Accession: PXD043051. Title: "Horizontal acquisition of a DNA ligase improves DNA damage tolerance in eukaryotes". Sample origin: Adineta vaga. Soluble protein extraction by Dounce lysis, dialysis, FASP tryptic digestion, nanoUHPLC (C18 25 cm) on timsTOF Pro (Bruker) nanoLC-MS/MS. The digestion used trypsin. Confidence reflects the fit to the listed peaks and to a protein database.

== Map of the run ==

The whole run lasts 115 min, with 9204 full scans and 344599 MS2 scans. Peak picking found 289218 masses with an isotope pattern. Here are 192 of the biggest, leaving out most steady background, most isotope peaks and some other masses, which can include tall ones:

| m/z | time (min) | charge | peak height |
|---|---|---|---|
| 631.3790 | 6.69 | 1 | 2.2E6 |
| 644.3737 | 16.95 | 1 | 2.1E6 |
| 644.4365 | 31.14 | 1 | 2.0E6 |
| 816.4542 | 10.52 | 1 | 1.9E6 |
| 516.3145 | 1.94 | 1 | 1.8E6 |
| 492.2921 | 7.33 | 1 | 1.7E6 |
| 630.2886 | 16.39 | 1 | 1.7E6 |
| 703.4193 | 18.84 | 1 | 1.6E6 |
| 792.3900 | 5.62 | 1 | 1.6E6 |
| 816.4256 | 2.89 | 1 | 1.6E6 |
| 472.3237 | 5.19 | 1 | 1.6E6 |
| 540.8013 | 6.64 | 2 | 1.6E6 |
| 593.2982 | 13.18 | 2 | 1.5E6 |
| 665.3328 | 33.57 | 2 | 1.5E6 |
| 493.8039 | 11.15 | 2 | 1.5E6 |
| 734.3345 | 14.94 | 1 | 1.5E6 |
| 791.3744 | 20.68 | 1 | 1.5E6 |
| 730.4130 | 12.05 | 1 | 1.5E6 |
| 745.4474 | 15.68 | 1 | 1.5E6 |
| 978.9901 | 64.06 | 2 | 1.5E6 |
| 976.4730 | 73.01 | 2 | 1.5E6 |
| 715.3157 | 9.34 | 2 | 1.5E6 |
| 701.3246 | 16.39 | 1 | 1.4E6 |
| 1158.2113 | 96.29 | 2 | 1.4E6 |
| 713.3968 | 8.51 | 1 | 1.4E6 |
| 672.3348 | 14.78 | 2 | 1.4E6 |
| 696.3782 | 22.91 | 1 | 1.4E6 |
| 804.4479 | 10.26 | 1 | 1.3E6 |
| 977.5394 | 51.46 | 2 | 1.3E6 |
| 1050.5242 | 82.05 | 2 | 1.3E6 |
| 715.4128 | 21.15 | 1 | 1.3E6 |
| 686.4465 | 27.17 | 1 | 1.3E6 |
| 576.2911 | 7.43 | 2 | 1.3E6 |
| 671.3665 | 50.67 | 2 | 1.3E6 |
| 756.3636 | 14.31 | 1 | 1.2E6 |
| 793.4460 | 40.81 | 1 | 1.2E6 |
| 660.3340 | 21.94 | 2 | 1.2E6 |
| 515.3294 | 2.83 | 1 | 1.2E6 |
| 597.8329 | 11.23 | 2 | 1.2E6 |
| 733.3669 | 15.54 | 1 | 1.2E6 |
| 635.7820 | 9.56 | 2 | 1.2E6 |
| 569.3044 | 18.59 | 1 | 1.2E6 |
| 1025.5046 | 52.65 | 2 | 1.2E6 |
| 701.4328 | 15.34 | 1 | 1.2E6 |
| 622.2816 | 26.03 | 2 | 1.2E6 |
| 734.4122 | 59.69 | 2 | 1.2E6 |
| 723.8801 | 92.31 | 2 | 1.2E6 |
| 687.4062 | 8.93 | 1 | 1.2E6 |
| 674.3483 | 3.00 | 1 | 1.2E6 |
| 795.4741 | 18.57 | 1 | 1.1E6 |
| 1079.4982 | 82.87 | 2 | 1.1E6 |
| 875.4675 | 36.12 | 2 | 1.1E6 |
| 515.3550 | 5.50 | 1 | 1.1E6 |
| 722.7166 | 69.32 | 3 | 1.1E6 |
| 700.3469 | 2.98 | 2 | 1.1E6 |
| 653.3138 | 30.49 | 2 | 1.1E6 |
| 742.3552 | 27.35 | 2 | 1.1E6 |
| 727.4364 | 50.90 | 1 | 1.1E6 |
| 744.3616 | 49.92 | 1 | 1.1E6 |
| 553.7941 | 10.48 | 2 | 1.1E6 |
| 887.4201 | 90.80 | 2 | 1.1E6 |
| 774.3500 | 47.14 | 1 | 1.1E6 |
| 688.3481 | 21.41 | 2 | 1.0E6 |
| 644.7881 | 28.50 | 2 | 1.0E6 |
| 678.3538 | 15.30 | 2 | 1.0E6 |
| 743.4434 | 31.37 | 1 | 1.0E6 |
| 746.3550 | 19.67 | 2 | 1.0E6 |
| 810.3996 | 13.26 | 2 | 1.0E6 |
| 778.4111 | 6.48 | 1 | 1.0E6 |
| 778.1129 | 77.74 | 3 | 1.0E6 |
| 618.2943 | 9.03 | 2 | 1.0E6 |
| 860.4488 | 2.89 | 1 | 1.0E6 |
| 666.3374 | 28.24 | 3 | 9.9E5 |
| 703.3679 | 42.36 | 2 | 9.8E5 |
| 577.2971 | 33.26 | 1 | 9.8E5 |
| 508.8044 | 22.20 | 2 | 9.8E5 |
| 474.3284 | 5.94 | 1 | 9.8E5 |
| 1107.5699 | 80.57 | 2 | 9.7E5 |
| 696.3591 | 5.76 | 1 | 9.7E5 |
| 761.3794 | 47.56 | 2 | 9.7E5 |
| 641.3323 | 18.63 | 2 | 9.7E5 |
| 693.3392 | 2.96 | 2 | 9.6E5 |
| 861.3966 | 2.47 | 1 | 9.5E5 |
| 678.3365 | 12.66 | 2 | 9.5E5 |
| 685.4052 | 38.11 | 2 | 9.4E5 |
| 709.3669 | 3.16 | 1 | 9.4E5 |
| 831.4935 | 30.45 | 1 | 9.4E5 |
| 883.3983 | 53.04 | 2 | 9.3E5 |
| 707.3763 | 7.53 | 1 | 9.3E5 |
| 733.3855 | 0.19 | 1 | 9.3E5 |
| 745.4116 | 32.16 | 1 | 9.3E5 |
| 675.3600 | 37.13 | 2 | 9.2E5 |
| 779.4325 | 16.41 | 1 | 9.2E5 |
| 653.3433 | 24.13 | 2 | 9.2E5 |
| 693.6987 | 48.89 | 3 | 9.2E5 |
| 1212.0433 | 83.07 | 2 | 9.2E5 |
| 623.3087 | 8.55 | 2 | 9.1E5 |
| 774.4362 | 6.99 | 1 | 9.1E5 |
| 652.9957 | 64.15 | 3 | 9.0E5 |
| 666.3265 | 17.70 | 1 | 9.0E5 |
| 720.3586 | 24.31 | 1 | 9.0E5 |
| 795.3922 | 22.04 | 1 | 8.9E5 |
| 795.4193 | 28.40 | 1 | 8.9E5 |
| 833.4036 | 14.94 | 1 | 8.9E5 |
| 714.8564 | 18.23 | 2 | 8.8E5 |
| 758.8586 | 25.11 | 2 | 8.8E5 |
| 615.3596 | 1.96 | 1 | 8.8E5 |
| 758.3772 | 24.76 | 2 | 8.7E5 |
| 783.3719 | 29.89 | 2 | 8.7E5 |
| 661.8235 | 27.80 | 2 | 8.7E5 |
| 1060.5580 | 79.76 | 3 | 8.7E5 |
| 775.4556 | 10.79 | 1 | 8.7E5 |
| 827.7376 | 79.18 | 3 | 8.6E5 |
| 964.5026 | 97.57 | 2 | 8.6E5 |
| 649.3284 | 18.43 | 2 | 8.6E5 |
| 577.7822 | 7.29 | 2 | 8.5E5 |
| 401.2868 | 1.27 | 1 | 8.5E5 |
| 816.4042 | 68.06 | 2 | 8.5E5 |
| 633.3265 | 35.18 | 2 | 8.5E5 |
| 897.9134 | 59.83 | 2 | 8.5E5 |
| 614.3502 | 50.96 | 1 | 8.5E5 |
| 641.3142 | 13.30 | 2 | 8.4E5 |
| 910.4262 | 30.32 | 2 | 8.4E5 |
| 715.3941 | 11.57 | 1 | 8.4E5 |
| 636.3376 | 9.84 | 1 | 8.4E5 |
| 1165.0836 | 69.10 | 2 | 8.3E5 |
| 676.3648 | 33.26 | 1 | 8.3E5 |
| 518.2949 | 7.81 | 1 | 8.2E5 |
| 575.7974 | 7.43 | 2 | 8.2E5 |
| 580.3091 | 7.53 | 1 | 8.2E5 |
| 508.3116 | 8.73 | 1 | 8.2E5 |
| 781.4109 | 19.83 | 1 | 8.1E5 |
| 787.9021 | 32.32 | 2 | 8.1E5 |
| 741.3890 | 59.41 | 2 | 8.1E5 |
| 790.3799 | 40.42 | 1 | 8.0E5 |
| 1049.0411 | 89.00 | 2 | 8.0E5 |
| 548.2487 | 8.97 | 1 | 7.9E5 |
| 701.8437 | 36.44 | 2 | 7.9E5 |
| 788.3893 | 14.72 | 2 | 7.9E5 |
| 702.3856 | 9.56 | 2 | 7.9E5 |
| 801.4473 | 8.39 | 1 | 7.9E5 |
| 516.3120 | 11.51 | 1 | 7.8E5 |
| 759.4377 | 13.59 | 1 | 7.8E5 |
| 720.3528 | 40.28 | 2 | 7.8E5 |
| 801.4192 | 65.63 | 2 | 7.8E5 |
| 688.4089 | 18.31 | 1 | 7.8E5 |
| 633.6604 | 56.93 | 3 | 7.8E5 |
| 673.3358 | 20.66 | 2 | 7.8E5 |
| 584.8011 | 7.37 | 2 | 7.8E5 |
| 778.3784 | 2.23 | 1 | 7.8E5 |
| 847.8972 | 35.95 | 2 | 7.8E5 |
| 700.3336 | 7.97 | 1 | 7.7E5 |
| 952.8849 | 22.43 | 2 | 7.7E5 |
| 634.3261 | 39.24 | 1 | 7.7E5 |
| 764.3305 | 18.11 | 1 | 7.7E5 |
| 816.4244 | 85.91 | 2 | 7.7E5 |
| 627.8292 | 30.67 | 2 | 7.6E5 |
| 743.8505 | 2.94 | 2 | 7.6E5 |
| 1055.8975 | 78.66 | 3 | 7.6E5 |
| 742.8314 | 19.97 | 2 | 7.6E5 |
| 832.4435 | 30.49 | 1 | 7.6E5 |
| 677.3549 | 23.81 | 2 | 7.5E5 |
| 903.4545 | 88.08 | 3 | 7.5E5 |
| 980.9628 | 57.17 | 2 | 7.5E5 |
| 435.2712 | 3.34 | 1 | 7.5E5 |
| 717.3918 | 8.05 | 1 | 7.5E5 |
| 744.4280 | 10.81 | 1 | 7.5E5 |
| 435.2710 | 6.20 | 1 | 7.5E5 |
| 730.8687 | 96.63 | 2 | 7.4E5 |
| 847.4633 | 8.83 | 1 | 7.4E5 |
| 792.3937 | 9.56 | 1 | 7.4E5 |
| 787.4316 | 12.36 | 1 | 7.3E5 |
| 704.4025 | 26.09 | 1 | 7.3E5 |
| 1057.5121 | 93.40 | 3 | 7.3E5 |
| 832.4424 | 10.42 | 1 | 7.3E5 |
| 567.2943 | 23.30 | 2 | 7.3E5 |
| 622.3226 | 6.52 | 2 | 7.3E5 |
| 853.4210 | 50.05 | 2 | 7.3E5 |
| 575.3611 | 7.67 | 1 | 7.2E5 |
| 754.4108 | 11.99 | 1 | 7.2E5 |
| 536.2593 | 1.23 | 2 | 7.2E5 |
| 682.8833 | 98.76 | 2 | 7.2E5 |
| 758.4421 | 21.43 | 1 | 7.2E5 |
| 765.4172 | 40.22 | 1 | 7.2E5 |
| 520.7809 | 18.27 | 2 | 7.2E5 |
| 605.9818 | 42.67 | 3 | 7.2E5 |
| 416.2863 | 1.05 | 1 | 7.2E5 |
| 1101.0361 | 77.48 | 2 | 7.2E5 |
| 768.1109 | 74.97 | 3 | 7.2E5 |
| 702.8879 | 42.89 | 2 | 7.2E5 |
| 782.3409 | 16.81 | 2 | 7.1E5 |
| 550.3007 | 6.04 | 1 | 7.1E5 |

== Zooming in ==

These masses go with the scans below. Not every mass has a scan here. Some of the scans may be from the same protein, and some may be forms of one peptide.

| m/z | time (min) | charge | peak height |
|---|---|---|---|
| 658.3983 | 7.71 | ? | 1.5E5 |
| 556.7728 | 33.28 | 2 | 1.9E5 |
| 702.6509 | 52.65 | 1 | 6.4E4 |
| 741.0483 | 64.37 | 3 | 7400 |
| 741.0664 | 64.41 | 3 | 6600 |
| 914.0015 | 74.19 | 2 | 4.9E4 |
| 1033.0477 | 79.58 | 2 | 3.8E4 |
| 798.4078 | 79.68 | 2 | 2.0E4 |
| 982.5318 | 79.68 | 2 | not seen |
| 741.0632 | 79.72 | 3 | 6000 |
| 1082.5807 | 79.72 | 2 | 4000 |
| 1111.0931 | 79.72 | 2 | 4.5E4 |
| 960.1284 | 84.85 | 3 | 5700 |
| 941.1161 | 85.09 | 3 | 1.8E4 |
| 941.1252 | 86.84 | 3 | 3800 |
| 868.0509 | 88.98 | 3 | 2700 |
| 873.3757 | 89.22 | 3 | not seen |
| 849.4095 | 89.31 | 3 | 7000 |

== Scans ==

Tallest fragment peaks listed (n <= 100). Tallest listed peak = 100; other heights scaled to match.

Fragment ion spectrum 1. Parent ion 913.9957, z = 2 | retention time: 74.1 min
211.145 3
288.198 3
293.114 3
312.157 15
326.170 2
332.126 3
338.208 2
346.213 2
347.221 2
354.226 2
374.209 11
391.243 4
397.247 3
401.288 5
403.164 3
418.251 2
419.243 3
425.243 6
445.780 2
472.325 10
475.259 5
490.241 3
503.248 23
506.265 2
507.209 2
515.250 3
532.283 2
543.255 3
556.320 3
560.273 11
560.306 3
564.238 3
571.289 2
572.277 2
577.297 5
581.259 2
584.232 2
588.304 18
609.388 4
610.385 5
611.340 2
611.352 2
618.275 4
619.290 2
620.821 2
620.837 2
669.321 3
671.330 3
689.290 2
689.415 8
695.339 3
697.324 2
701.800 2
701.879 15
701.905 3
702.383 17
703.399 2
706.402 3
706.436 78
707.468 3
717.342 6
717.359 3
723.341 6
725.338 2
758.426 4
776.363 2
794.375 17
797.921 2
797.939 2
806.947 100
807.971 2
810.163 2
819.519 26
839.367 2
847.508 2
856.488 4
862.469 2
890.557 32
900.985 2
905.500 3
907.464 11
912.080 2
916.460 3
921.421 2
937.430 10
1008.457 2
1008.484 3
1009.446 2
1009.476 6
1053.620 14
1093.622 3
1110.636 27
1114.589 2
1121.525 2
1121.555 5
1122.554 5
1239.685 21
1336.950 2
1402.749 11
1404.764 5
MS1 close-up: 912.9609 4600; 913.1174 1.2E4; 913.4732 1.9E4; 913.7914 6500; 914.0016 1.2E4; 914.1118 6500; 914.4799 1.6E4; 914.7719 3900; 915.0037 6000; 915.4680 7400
Suggested sequence: DVPIYEGYALPHAILR (confident)
Protein: Actin (EDS130_LOCUS10977, A0A814A413, Adineta ricciae)
Fragment assignments: internal PI 211.15 | internal YE 293.11 | b3 312.16 | internal PIY 374.21 | a4 397.25 | y3 401.29 | internal ALPH 419.24 | b4 425.24 | y8^2 445.78 | y4 472.33 | internal PIYE 503.25 | internal PIYEG 560.27 | a5 560.31 | b5 588.30 | y5 609.39 | y11-H2O^2 611.34 | y6-NH3 689.42 | y12^2 701.88 | y12^2 iso1 702.38 | y6 706.44 | b6 717.34 | internal PIYEGY 723.34 | y13^2 758.43 | y14-H2O^2 797.94 | y14^2 806.95 | y7 819.52 | y15^2 856.49 | y8 890.56 | b8 937.43 | b9 1008.46 | y9 1053.62 | y10-NH3 1093.62 | y10 1110.64 | b10 1121.56 | b10 iso1 1122.55 | y11 1239.69 | y12 1402.75

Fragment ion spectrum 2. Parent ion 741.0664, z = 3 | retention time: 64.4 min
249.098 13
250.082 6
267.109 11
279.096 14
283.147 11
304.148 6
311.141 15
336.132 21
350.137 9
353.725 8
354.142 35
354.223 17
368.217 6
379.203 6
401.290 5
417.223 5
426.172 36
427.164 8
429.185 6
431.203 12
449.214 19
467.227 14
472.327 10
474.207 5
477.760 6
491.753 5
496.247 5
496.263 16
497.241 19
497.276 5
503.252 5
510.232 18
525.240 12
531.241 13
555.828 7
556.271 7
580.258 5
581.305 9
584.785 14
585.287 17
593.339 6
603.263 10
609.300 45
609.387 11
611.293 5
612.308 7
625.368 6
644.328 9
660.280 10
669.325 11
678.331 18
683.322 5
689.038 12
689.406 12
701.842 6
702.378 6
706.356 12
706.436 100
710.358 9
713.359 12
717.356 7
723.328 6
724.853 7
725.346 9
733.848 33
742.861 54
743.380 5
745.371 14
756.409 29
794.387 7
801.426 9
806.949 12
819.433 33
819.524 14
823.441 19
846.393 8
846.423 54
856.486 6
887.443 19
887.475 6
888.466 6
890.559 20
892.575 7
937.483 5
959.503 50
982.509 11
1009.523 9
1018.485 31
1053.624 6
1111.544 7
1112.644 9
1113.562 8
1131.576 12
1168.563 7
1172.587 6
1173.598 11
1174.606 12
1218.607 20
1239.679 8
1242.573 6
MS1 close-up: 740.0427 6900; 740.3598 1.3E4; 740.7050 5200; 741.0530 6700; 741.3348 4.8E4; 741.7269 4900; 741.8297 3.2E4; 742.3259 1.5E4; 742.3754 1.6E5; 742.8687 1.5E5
Relative to scan 1, this peptide measures about 394.20 Da heavier. Shared peaks include scan 1's y5, y6, y7, y8, y9, y11, y14^2 and y15^2. Moved by the same mass: scan 1's b3 to 706.36 (b7 here), b4 to 819.43 (b8 here), b5 to 982.51 (b9 here), b6 to 1111.54 (b10 here).
Suggested sequence: GVTHDVPIYEGYALPHAILR (confident)
Protein: Actin (EDS130_LOCUS10977, A0A814A413, Adineta ricciae)
Fragment assignments: internal THD-H2O 336.13 | internal YEG 350.14 | y6^2 353.73 | internal THD 354.14 | y3 401.29 | internal HDVP 449.21 | y4 472.33 | b9^2 491.75 | internal PIYE 503.25 | b5 510.23 | y10^2 555.83 | b10^2 556.27 | a6 581.31 | b11^2 584.79 | b11^2 iso1 585.29 | b6 609.30 | y5 609.39 | y18^3 689.04 | y6-NH3 689.41 | b13^2 701.84 | b7 706.36 | y6 706.44 | b8-H2O 801.43 | y14^2 806.95 | b8 819.43 | y7 819.52 | y15^2 856.49 | y8 890.56 | b9 982.51 | y9 1053.62 | b10 1111.54 | b11 1168.56 | y11 1239.68

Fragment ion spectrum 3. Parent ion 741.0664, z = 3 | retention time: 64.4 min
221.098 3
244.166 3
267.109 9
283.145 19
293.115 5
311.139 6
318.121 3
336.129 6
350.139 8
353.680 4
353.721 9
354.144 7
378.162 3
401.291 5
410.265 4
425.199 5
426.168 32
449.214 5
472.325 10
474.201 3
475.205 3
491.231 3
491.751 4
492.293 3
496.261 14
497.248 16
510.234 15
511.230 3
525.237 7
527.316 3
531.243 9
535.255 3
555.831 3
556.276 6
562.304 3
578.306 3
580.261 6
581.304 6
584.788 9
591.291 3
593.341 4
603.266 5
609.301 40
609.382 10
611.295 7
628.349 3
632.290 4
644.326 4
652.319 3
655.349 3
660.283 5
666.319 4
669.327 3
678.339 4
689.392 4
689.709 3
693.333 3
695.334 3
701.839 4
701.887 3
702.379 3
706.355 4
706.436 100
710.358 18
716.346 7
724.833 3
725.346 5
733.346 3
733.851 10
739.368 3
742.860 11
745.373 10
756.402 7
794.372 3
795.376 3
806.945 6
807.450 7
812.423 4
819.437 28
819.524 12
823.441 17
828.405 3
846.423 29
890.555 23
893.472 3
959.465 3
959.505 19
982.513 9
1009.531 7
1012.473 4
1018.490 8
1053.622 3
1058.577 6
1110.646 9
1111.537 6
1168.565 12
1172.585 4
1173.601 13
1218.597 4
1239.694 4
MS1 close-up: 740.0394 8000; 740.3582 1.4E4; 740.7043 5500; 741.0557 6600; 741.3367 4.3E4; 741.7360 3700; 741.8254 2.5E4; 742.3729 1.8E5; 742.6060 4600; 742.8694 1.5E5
The same precursor as scan 2 and at about the same time. Recurring here: that scan's y6, y6^2, y7, y8, y9, y10^2, y11 and y14^2.
Suggested sequence: GVTHDVPIYEGYALPHAILR (confident)
Protein: Actin (EDS130_LOCUS10977, A0A814A413, Adineta ricciae)
Fragment assignments: internal YE 293.12 | internal THD-H2O 336.13 | internal YEG 350.14 | b7^2 353.68 | y6^2 353.72 | internal THD 354.14 | y3 401.29 | y7^2 410.27 | internal HDVP 449.21 | y4 472.33 | b9^2 491.75 | b5 510.23 | y9^2 527.32 | y10^2 555.83 | b10^2 556.28 | a6 581.30 | b11^2 584.79 | b6-H2O 591.29 | b6 609.30 | y5 609.38 | y17^3 655.35 | b12^2 666.32 | b13^2 701.84 | y12^2 701.89 | b7 706.36 | y6 706.44 | y14^2 806.95 | y14^2 iso1 807.45 | b8 819.44 | y7 819.52 | y8 890.56 | b9 982.51 | y9 1053.62 | y10 1110.65 | b10 1111.54 | b11 1168.57 | y11 1239.69

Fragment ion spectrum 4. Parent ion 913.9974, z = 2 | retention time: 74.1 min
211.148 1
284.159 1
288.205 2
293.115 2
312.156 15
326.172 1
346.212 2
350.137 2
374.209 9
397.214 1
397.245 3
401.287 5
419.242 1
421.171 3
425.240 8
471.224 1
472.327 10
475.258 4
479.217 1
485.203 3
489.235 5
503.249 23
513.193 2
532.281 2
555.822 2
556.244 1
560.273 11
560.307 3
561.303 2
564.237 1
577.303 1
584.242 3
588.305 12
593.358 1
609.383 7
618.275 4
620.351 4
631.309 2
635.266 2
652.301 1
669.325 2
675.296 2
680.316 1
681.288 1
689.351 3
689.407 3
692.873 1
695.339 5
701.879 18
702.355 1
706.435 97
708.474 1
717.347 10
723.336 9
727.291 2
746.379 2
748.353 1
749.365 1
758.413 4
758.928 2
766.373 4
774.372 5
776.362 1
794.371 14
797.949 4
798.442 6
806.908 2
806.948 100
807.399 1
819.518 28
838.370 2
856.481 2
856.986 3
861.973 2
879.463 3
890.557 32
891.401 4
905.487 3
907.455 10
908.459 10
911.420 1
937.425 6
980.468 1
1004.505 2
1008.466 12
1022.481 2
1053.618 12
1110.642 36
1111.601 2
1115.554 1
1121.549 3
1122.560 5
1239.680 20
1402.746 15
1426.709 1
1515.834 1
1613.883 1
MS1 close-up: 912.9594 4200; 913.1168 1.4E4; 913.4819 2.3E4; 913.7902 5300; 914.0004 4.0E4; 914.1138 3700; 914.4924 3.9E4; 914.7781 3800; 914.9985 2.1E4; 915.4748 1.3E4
The same precursor as scan 1 and at about the same time. Shared peaks include that scan's y9, y10, y11, y12, y12^2, y13^2, y14^2 and y15^2.
Suggested sequence: DVPIYEGYALPHAILR (confident)
Protein: Actin (EDS130_LOCUS10977, A0A814A413, Adineta ricciae)
Fragment assignments: a3 284.16 | y2 288.21 | internal YE 293.12 | b3 312.16 | internal YEG 350.14 | internal PIY 374.21 | a4 397.25 | y3 401.29 | internal ALPH 419.24 | internal EGYA 421.17 | b4 425.24 | y4 472.33 | internal PIYE 503.25 | y10^2 555.82 | internal PIYEG 560.27 | a5 560.31 | b5 588.31 | y5 609.38 | y11^2 620.35 | b12-H2O^2 669.33 | a6 689.35 | y6-NH3 689.41 | y12-H2O^2 692.87 | y12^2 701.88 | y6 706.44 | b6 717.35 | internal PIYEGY 723.34 | y13^2 758.41 | b7 774.37 | y14-H2O^2 797.95 | y14-NH3^2 798.44 | y14^2 806.95 | y7 819.52 | y15^2 856.48 | y15^2 iso1 856.99 | y8 890.56 | prec-NH3^2 905.49 | b8 937.43 | a9 980.47 | b9 1008.47 | y9 1053.62 | y10 1110.64 | b10 1121.55 | b10 iso1 1122.56 | y11 1239.68 | y12 1402.75 | b13 1426.71 | y13 1515.83

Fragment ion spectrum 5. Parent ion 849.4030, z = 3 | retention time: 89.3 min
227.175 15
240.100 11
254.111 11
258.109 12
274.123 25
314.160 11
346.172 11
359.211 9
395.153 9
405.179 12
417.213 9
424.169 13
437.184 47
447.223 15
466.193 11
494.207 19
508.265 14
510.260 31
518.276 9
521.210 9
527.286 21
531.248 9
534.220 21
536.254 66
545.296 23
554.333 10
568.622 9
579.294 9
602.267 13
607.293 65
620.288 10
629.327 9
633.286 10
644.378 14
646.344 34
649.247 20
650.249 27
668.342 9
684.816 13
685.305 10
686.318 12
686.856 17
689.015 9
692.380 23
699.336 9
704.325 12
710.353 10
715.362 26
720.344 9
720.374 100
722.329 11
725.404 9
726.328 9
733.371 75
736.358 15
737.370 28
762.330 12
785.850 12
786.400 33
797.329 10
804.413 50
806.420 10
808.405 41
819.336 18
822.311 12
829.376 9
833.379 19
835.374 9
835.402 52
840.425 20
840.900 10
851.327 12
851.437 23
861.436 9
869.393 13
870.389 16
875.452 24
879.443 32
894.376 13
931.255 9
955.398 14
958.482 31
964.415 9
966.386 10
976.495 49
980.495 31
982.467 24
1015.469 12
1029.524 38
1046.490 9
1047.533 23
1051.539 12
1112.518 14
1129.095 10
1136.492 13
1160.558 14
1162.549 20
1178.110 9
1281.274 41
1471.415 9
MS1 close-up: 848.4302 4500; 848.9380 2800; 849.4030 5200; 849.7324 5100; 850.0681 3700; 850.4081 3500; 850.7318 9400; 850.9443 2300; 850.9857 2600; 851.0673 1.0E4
Suggested sequence: LC(cam)YVALDFEQEMATAASTS(-h2o)SLEK (doubtful); LC(cam)YVALDFEQEMATAASTSS(-h2o)LEK (doubtful); LC(cam)YVALDFEQEMATAASTSSLE(-h2o)K (doubtful)
The fragments leave the site open.
Protein: Actin (EDS130_LOCUS10977, A0A814A413, Adineta ricciae), if the peptide is right
Fragment assignments, taking the likeliest candidate: internal EQ-H2O 240.10 | internal EQ 258.11 | b2 274.12 | internal FEQ 405.18 | b3 437.18 | internal ALDF 447.22 | internal C(cam)YVA 494.21 | y5-H2O 527.29 | internal FEQE 534.22 | b4 536.25 | y5 545.30 | a5 579.29 | b5 607.29 | y6-NH3 629.33 | y6 646.34 | a6 692.38 | y7-H2O 715.36 | b6 720.37 | y7 733.37 | y8-H2O 786.40 | y8 804.41 | b7 835.40 | y9 875.45 | y10-H2O 958.48 | y10 976.50 | b8 982.47 | y11-H2O 1029.52 | y20-H2O^2 1046.49 | y11 1047.53 | y12-H2O 1160.56

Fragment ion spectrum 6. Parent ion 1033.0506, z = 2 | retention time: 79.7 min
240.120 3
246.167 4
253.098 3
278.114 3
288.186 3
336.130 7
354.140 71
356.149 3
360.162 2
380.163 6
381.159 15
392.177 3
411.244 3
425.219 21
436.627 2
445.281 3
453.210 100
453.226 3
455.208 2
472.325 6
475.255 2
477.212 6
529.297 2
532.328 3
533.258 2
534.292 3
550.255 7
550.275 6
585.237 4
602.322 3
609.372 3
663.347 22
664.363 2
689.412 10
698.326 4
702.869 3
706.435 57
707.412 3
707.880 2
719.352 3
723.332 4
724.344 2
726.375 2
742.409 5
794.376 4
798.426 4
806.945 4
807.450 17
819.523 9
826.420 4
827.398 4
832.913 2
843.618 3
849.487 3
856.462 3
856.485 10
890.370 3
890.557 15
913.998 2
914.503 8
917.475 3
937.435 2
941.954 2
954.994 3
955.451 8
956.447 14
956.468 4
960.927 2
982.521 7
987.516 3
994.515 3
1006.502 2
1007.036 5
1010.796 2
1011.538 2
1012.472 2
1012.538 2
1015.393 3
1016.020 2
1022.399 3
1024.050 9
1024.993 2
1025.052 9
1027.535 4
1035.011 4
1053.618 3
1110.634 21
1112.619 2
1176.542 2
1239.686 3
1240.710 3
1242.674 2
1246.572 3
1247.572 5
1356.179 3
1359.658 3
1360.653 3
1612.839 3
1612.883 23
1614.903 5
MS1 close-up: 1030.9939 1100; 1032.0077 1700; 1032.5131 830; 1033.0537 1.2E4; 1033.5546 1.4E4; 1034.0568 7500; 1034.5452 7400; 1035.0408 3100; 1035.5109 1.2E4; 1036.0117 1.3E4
Relative to scan 2, this peptide measures about 156.09 Da lighter. Shared peaks include scan 2's y4, y6, y7, y8, y9, y11, y14^2 and y15^2. Moved by the same mass: that scan's b5 to 354.14 (b3 here), b6 to 453.21 (b4 here), b8 to 663.35 (b6 here), b10 to 955.45 (b8 here), b11 to 1012.47 (b9 here).
Suggested sequence: THDVPIYEGYALPHAILR (confident)
Protein: Actin (EDS130_LOCUS10977, A0A814A413, Adineta ricciae)
Fragment assignments: b3-H2O 336.13 | b3 354.14 | b4 453.21 | y4 472.33 | internal PHAIL 532.33 | b6 663.35 | y6-NH3 689.41 | y6 706.44 | internal PIYEGY 723.33 | y14-NH3^2 798.43 | y14^2 806.95 | y7 819.52 | b15^2 832.91 | y15^2 856.49 | y8 890.56 | y16^2 914.00 | b8-H2O 937.44 | b8 955.45 | y17^2 982.52 | b9 1012.47 | prec-H2O^2 1024.05 | y9 1053.62 | y10 1110.63 | y11 1239.69 | b11 1246.57 | b11 iso1 1247.57 | b12 1359.66 | b12 iso1 1360.65 | y14 1612.88

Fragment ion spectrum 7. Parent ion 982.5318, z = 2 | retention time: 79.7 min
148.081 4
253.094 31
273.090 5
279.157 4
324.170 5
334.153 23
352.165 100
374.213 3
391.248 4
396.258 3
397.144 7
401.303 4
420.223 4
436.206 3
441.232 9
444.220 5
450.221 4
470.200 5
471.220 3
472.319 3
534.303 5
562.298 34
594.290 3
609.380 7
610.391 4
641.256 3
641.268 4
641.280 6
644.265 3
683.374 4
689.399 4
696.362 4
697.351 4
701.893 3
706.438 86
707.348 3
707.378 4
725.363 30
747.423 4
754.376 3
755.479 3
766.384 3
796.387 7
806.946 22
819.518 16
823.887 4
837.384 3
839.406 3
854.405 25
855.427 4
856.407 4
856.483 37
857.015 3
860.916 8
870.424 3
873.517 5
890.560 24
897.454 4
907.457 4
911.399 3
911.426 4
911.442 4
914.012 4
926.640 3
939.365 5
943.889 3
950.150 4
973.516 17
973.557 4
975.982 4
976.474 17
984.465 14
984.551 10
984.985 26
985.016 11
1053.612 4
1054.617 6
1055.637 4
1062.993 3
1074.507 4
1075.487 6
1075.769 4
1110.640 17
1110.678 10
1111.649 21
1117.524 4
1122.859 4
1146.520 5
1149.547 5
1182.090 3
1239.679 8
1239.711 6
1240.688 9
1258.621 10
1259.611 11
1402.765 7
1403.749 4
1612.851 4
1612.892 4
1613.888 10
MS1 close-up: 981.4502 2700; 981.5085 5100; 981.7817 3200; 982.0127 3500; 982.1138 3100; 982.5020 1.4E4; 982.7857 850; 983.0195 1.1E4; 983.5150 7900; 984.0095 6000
Against scan 6, this peptide measures about 101.04 Da lighter. The peaks in common include that scan's y7, y8, y9, y10, y11, y14, y14^2 and y15^2. Moved by the same mass: that scan's b4 to 352.17 (b3 here), b6 to 562.30 (b5 here), b8 to 854.41 (b7 here), b9 to 911.43 (b8 here), b12 to 1258.62 (b11 here).
Suggested sequence: HDVPIYEGYALPHAILR (confident)
Protein: Actin (EDS130_LOCUS10977, A0A814A413, Adineta ricciae)
Fragment assignments: b2 253.09 | a3 324.17 | b3-H2O 334.15 | b3 352.17 | y4 472.32 | a5 534.30 | b5 562.30 | y5 609.38 | y6-NH3 689.40 | y6 706.44 | b6-H2O 707.35 | b6 725.36 | y14^2 806.95 | y7 819.52 | b7 854.41 | y15^2 856.48 | y8-NH3 873.52 | y8 890.56 | b8 911.43 | prec-H2O^2 973.52 | y9 1053.61 | y9 iso1 1054.62 | b9 1074.51 | y10 1110.64 | y10 iso1 1111.65 | y11 1239.68 | y11 iso1 1240.69 | b11 1258.62 | y12 1402.77 | y14 1612.89

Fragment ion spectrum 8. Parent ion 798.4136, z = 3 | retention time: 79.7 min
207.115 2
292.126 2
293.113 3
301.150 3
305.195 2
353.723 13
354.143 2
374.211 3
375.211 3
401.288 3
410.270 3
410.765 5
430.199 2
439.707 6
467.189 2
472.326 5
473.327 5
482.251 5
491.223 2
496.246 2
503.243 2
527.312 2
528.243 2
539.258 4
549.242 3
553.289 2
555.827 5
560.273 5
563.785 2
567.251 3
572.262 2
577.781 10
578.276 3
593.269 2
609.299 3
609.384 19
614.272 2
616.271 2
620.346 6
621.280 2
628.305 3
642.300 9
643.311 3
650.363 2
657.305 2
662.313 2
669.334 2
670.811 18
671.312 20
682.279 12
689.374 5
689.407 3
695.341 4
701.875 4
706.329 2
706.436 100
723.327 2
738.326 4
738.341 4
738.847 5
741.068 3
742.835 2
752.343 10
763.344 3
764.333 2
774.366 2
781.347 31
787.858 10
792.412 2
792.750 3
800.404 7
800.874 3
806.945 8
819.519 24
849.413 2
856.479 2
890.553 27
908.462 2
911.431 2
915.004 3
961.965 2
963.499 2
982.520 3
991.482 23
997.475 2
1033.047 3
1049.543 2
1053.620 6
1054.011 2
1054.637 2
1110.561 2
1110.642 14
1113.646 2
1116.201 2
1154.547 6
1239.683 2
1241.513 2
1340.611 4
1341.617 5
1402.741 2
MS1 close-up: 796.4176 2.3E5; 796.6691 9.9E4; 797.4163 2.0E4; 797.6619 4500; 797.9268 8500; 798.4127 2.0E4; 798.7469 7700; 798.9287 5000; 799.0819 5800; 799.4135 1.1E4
Compared with scan 2, this peptide measures about 172.04 Da heavier. Recurring here: scan 2's y6^2, y7, y8, y9, y10^2, y11, y14^2 and y15^2. Moved by the same mass, divided by the ion's charge: scan 2's b5 to 682.28 (b7 here), b6 to 781.35 (b8 here), b8 to 991.48 (b10 here), b9 to 1154.55 (b11 here), b9^2 to 577.78 (b11^2 here).
Suggested sequence: GDGVTHDVPIYEGYALPHAILR (confident)
Protein: Actin (EDS130_LOCUS10977, A0A814A413, Adineta ricciae)
Fragment assignments: internal YE 293.11 | y5^2 305.20 | y6^2 353.72 | internal THD 354.14 | y3 401.29 | b5 430.20 | b9^2 439.71 | y4 472.33 | b10^2 496.25 | y9^2 527.31 | a6 539.26 | b6-H2O 549.24 | y10^2 555.83 | internal PIYEG 560.27 | b6 567.25 | b11^2 577.78 | y5 609.38 | y11^2 620.35 | b12^2 642.30 | b13^2 670.81 | b13^2 iso1 671.31 | b7 682.28 | y6-NH3 689.41 | y12^2 701.88 | y6 706.44 | y20^3 741.07 | b14^2 752.34 | b8-H2O 763.34 | b8 781.35 | b15^2 787.86 | prec-H2O^3 792.41 | prec-H2O^3 iso1 792.75 | y14^2 806.95 | y7 819.52 | y15^2 856.48 | y8 890.55 | y17^2 982.52 | b10 991.48 | y18^2 1033.05 | y9 1053.62 | y10 1110.64 | b11 1154.55 | y11 1239.68 | b13 1340.61 | b13 iso1 1341.62 | y12 1402.74

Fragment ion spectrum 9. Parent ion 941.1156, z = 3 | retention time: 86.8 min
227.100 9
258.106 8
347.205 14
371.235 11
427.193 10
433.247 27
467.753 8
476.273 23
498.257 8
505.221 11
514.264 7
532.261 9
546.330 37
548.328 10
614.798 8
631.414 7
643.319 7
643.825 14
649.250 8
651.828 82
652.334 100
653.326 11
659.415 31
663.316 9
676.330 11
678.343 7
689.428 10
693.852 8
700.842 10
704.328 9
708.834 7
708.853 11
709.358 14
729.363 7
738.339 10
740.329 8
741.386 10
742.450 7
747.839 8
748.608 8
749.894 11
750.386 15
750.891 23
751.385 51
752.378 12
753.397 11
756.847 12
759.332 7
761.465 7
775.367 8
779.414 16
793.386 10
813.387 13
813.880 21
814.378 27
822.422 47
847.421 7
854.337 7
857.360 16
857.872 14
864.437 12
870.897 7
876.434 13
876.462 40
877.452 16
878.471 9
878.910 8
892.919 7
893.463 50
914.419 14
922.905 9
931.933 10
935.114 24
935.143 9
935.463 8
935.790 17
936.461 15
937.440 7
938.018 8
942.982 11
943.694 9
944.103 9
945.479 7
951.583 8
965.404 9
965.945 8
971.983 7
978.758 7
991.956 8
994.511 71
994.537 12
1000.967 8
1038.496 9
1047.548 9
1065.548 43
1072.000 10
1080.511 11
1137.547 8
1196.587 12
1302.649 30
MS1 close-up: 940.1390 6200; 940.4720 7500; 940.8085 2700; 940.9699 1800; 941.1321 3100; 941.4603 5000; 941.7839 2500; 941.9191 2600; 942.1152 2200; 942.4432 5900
Suggested sequence: EKLC(cam)YVALDFEQEMATAASTSSLEK (confident)
Protein: Actin (EDS130_LOCUS10977, A0A814A413, Adineta ricciae)
Fragment assignments: b3 371.24 | y4 476.27 | y13^2 663.32 | y7 751.39 | b6 793.39 | b13^2 813.39 | y8 822.42 | b7 864.44 | y9-NH3 876.43 | b14^2 878.91 | y9 893.46 | b15^2 914.42 | y17^2 922.91 | prec-H2O^3 935.11 | b17-NH3^2 991.96 | y10 994.51 | y11-H2O 1047.55 | y11 1065.55 | y21-NH3^2 1137.55 | y12 1196.59

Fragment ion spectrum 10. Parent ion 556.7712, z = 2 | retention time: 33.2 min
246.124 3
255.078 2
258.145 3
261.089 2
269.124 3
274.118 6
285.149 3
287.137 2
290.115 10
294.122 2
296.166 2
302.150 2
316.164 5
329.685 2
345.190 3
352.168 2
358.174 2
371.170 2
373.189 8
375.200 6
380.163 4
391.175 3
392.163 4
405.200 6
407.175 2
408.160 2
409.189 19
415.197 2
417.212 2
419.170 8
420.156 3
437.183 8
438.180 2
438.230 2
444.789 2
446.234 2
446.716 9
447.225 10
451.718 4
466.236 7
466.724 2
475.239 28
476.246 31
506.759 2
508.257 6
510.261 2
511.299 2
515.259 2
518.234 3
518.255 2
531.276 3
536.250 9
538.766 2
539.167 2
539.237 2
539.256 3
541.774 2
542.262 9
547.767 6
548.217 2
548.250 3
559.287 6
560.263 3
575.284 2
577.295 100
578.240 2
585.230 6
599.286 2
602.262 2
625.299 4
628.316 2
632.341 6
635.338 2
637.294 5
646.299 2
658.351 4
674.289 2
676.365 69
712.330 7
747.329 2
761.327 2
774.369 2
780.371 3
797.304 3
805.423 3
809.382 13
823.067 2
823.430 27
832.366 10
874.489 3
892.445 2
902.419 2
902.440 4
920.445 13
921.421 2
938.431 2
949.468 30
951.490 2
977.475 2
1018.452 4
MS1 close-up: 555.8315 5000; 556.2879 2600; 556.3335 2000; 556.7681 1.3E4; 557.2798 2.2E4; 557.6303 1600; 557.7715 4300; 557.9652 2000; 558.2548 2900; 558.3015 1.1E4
Suggested sequence: GYS(-h2o)FVTTAER (fairly confident)
Protein: Actin (EDS130_LOCUS10977, A0A814A413, Adineta ricciae)
Fragment assignments: y2-NH3 287.14 | b3 290.12 | internal S(-h2o)FV 316.16 | y6-H2O^2 329.69 | y3-NH3 358.17 | y3 375.20 | internal YS(-h2o)F 380.16 | a4 409.19 | internal S(-h2o)FVT 417.21 | b4-H2O 419.17 | b4 437.18 | y4 476.25 | a5 508.26 | b5-H2O 518.23 | b5 536.25 | prec-H2O^2 547.77 | y5-H2O 559.29 | y5-NH3 560.26 | y5 577.30 | b6 637.29 | y6-H2O 658.35 | y6 676.37 | y7-H2O 805.42 | b8 809.38 | y7 823.43 | y8 892.45 | b9 938.43

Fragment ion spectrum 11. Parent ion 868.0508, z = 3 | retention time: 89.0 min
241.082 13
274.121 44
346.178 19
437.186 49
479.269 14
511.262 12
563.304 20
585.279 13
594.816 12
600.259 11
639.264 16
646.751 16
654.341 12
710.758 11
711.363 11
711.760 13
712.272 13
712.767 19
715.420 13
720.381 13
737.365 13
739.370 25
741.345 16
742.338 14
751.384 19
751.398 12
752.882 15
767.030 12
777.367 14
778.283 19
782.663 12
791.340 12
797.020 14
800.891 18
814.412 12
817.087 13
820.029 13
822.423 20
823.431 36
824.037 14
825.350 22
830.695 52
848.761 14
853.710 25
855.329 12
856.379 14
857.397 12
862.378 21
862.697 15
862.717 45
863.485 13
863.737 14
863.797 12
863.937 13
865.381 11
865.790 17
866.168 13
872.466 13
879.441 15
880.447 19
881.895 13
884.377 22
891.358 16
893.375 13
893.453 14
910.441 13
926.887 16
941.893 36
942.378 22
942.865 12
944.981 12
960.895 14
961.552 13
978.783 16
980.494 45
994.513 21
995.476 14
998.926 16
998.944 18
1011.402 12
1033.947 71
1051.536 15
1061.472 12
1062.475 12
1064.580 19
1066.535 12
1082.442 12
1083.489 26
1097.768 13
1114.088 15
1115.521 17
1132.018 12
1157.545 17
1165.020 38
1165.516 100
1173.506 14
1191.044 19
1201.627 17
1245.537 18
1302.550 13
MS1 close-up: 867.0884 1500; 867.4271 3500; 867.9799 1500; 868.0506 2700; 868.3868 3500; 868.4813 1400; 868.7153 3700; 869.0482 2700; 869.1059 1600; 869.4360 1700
Suggested sequence: LC(cam)YVALDFEQEMATAASTSSLEK with a calcium ion in place of two protons (+37.947 Da); the site is not settled (tentative)
Protein: Actin (EDS130_LOCUS10977, A0A814A413, Adineta ricciae), if the peptide is right
Fragment assignments: b2 274.12 | b3 437.19 | y5 563.30 | b6 720.38 | y7 751.38 | y8 822.42 | prec-NH3^3 862.38 | prec-NH3^3 iso1 862.72 | y16^2 884.38 | y9 893.45 | y17^2 941.89 | y10 994.51 | y19^2 1033.95 | y20^2 1083.49 | y21^2 1165.02 | y21^2 iso1 1165.52

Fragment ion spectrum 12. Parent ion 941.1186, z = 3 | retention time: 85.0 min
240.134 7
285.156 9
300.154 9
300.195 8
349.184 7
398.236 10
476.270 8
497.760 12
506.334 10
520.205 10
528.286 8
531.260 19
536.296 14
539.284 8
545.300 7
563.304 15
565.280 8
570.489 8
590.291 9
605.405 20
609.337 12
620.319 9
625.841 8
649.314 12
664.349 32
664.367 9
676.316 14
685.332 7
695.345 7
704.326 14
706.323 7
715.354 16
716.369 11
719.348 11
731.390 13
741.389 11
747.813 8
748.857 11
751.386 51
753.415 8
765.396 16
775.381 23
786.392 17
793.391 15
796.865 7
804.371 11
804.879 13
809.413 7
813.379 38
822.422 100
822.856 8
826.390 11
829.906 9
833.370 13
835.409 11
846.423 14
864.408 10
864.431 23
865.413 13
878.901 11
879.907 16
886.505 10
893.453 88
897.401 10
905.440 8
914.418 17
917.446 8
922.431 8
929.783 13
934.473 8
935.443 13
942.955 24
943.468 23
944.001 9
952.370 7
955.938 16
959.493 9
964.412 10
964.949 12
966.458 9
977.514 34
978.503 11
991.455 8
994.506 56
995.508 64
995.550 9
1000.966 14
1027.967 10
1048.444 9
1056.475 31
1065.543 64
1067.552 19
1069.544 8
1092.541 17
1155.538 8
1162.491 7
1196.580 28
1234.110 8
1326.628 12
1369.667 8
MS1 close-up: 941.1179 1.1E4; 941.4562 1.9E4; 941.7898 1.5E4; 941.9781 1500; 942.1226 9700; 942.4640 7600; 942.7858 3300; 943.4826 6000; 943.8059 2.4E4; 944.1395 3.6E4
Same precursor as scan 9, but 2 min earlier. Shared peaks include scan 9's b15^2, y4, y7, y8, y9, y10, y11 and y12.
Suggested sequence: EKLC(cam)YVALDFEQEMATAASTSSLEK (confident)
Protein: Actin (EDS130_LOCUS10977, A0A814A413, Adineta ricciae)
Fragment assignments: b2-H2O 240.13 | internal ALD 300.15 | y4 476.27 | y10^2 497.76 | internal DFEQ 520.21 | b4 531.26 | y5-H2O 545.30 | y5 563.30 | internal KLC(cam)Y 565.28 | y12-NH3^2 590.29 | y6 664.35 | b5-H2O 676.32 | b12^2 748.86 | y7 751.39 | a6 765.40 | b6-H2O 775.38 | b6 793.39 | b13-H2O^2 804.37 | b13-H2O^2 iso1 804.88 | b13^2 813.38 | y8 822.42 | b7-H2O 846.42 | b7 864.43 | y16^2 865.41 | b14^2 878.90 | y9 893.45 | b15^2 914.42 | prec-NH3^3 935.44 | b16-H2O^2 955.94 | b8-H2O 959.49 | b16^2 964.95 | b8 977.51 | b17-H2O^2 991.46 | y10 994.51 | y10 iso1 995.51 | y11 1065.54 | b9 1092.54 | y12 1196.58

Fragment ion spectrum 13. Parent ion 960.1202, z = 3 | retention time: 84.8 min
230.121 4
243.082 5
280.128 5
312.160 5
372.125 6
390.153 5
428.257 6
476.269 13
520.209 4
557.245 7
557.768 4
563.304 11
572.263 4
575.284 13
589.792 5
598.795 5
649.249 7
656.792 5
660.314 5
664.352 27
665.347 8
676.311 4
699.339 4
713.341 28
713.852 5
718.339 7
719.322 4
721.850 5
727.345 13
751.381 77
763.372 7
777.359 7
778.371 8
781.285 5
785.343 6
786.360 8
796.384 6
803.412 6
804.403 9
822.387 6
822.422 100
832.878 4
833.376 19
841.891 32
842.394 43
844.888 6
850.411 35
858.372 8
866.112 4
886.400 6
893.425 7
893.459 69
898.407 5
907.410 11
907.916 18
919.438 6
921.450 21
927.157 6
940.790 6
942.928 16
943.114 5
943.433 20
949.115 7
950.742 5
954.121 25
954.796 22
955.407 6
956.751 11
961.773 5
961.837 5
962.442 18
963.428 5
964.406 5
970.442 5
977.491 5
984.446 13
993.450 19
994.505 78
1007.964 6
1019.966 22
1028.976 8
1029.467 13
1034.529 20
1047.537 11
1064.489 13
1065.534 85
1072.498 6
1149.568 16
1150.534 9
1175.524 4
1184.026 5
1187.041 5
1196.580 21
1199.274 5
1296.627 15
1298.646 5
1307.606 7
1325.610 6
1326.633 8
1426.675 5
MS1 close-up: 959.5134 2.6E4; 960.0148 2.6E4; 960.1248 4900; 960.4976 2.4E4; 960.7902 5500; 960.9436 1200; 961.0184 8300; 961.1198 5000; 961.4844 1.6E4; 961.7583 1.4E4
Against scan 12, this peptide measures about 57.00 Da heavier. The peaks in common include that scan's y5, y6, y7, y8, y9, y10, y11 and y12. Moved by the same mass, divided by the ion's charge: that scan's b6 to 850.41, b7 to 921.45, b8 to 1034.53, b9 to 1149.57, b12^2 to 777.36.
Suggested sequence: EK(cam)LC(cam)YVALDFEQEMATAASTSSLEK (leaning)
Protein: Actin (EDS130_LOCUS10977, A0A814A413, Adineta ricciae), if the peptide is right
Fragment assignments: b3 428.26 | y4 476.27 | y5 563.30 | b9^2 575.28 | y12-H2O^2 589.79 | y12^2 598.80 | y6 664.35 | b11^2 713.34 | y14-H2O^2 718.34 | y14^2 727.35 | y7 751.38 | b12^2 777.36 | y8-H2O 804.40 | y8 822.42 | b13-H2O^2 832.88 | b6-NH3 833.38 | b13^2 841.89 | b13^2 iso1 842.39 | b6 850.41 | y9 893.46 | b14-H2O^2 898.41 | b14^2 907.41 | b14^2 iso1 907.92 | b7 921.45 | b15^2 942.93 | b15^2 iso1 943.43 | prec-H2O^3 954.12 | y18-H2O^2 970.44 | y10-NH3 977.49 | b16-H2O^2 984.45 | b16^2 993.45 | y10 994.51 | b17-H2O^2 1019.97 | b17^2 1028.98 | b8 1034.53 | y11-H2O 1047.54 | b18^2 1064.49 | y11 1065.53 | b9 1149.57 | y12 1196.58 | b10 1296.63 | y13-H2O 1307.61 | y13 1325.61

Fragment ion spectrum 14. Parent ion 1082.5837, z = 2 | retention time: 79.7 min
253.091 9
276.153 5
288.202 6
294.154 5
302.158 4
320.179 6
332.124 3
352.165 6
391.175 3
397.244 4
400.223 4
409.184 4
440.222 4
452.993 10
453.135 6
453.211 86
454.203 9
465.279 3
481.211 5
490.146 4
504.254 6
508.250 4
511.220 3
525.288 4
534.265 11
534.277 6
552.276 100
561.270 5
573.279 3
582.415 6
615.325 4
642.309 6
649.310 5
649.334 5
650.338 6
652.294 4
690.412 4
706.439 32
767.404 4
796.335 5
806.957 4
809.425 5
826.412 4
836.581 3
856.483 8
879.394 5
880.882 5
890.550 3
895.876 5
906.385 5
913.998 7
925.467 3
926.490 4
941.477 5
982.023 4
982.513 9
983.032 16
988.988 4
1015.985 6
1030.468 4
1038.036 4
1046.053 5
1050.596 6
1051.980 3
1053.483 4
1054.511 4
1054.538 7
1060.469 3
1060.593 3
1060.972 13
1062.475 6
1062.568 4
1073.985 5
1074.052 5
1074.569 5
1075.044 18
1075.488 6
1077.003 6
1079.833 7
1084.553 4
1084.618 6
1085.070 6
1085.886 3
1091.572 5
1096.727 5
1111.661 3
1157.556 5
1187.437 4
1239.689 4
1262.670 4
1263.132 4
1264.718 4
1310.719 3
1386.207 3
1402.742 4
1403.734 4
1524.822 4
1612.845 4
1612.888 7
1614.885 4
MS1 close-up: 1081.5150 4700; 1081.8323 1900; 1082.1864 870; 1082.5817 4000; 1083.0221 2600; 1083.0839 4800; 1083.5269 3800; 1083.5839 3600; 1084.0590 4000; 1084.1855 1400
Against scan 2, the neutral mass is about 57.02 Da lighter. Shared peaks include that scan's y6, y8, y11, y14^2 and y15^2. Moved by the same mass: that scan's b5 to 453.21 (b4 here), b6 to 552.28 (b5 here), b7 to 649.33 (b6 here), b9 to 925.47 (b8 here), b10 to 1054.51 (b9 here).
Suggested sequence: VTHDVPIYEGYALPHAILR (confident)
Protein: Actin (EDS130_LOCUS10977, A0A814A413, Adineta ricciae)
Fragment assignments: internal HD 253.09 | y2 288.20 | internal HDV 352.17 | b4 453.21 | b5-H2O 534.27 | b5 552.28 | b6 649.33 | y6 706.44 | y14^2 806.96 | y15^2 856.48 | y8 890.55 | y16^2 914.00 | b8 925.47 | y17^2 982.51 | b9 1054.51 | prec-NH3^2 1074.05 | y11 1239.69 | y12 1402.74 | y12 iso1 1403.73 | y14 1612.89

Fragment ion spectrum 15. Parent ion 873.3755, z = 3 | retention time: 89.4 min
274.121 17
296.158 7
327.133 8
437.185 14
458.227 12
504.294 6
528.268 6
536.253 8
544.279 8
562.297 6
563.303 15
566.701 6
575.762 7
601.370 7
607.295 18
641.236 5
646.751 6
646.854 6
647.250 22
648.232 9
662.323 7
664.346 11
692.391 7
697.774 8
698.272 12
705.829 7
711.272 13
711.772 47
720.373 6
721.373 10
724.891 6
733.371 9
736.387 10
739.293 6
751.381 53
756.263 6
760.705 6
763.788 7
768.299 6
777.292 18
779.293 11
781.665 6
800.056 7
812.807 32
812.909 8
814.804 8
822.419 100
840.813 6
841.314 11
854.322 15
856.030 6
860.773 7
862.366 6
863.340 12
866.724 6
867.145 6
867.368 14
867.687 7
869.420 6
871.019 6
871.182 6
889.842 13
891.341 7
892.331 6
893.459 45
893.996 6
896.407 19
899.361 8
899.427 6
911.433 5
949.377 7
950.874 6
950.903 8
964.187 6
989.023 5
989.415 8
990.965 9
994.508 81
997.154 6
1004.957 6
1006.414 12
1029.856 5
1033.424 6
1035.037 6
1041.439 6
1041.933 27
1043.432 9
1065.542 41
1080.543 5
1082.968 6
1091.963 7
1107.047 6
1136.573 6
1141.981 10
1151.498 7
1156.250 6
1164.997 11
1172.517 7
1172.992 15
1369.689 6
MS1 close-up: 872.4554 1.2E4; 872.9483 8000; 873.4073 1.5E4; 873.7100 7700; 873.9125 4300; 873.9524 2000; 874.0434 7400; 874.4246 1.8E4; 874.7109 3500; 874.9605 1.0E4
Relative to scan 9, this peptide measures about 203.22 Da lighter. Recurring here: that scan's y7, y8, y9, y10 and y11.
Suggested sequence: LC(cam)YVALDFEQEM(ox)ATAASTSSLEK + a calcium ion in place of two protons (+37.947 Da) (site open) (fairly confident)
Protein: Actin (EDS130_LOCUS10977, A0A814A413, Adineta ricciae)
Fragment assignments: b2 274.12 | b3 437.19 | b4 536.25 | y5 563.30 | b5 607.30 | y6 664.35 | b6 720.37 | y7-H2O 733.37 | y7 751.38 | y8 822.42 | prec-H2O^3 867.37 | y9 893.46 | y10 994.51 | y18^2 1006.41 | y19-NH3^2 1033.42 | y19^2 1041.93 | y11 1065.54 | y20-NH3^2 1082.97 | y21^2 1172.99

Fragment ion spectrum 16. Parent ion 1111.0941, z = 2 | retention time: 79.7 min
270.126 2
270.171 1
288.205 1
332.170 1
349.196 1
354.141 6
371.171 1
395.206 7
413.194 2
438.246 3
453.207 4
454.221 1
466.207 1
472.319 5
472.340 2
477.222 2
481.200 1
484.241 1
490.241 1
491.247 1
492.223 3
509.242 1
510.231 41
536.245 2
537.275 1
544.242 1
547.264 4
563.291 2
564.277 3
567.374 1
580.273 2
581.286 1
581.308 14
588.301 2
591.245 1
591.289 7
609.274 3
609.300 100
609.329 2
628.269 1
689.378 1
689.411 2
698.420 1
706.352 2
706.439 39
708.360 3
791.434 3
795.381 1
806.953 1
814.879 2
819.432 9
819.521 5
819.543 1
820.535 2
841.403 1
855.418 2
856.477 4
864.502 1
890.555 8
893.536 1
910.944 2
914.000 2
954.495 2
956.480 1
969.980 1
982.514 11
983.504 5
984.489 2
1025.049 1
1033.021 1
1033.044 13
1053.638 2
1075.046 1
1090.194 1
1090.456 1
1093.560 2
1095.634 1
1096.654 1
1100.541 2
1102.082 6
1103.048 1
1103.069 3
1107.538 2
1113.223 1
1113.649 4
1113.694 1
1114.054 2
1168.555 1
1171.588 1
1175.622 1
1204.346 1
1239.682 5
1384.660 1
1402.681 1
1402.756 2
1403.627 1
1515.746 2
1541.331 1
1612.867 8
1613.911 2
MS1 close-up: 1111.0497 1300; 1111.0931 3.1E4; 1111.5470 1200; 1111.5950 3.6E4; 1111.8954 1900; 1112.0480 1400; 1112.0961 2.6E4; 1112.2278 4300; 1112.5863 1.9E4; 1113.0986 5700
Same neutral mass as scan 2, at another charge, but 15 min later. Recurring here: that scan's y4, y6, y7, y8, y9, y11, y14^2 and y15^2.
Suggested sequence: GVTHDVPIYEGYALPHAILR (confident)
Protein: Actin (EDS130_LOCUS10977, A0A814A413, Adineta ricciae)
Fragment assignments: y2 288.21 | internal THD 354.14 | b4 395.21 | internal VTHD 453.21 | y4 472.32 | b5-H2O 492.22 | b5 510.23 | b10-H2O^2 547.26 | a6 581.31 | b6-H2O 591.29 | b6 609.30 | y6-NH3 689.41 | b7 706.35 | y6 706.44 | y14^2 806.95 | b8 819.43 | y7 819.52 | y15^2 856.48 | y8 890.56 | b17^2 910.94 | y16^2 914.00 | b9 982.51 | y18^2 1033.04 | y9 1053.64 | prec-H2O^2 1102.08 | b11 1168.56 | y11 1239.68 | b13-H2O 1384.66 | b13 1402.68 | y12 1402.76 | b14 1515.75 | y14 1612.87

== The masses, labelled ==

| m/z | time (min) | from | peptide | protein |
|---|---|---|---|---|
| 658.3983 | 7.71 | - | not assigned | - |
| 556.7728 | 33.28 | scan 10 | GYS(-h2o)FVTTAER | Actin (A0A814A413) |
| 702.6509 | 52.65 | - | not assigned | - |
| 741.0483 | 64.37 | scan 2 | GVTHDVPIYEGYALPHAILR | Actin (A0A814A413) |
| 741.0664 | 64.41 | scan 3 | GVTHDVPIYEGYALPHAILR | Actin (A0A814A413) |
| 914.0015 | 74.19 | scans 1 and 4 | DVPIYEGYALPHAILR | Actin (A0A814A413) |
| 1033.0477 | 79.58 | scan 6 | THDVPIYEGYALPHAILR | Actin (A0A814A413) |
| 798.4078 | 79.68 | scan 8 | GDGVTHDVPIYEGYALPHAILR | Actin (A0A814A413) |
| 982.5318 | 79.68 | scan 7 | HDVPIYEGYALPHAILR | Actin (A0A814A413) |
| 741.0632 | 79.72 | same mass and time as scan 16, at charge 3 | GVTHDVPIYEGYALPHAILR | Actin (A0A814A413) |
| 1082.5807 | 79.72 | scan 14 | VTHDVPIYEGYALPHAILR | Actin (A0A814A413) |
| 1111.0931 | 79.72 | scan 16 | GVTHDVPIYEGYALPHAILR | Actin (A0A814A413) |
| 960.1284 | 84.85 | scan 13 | EK(cam)LC(cam)YVALDFEQEMATAASTSSLEK (uncertain) | Actin (A0A814A413), if the peptide is right |
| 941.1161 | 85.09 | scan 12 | EKLC(cam)YVALDFEQEMATAASTSSLEK | Actin (A0A814A413) |
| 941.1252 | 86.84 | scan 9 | EKLC(cam)YVALDFEQEMATAASTSSLEK | Actin (A0A814A413) |
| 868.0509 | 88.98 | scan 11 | LC(cam)YVALDFEQEMATAASTSSLEK with a calcium ion in place of two protons (+37.947 Da) (unlocalised) (only a guess) | Actin (A0A814A413), if the peptide is right |
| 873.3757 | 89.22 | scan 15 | LC(cam)YVALDFEQEM(ox)ATAASTSSLEK with a calcium ion in place of two protons (+37.947 Da); the site is not settled | Actin (A0A814A413) |
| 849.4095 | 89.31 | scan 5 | LC(cam)YVALDFEQEMATAASTS(-h2o)SLEK (only a guess) | Actin (A0A814A413), if the peptide is right |

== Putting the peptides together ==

- Scans 1, 2, 3, 4, 6, 7, 8, 9, 10, 12, 14, 15 and 16: 9 peptides of Actin (EDS130_LOCUS10977, A0A814A413, Adineta ricciae). These scans cover residues 157-178, 198-207 and 215-239 of its 376 residues. Scans 5, 11 and 13 may belong here too.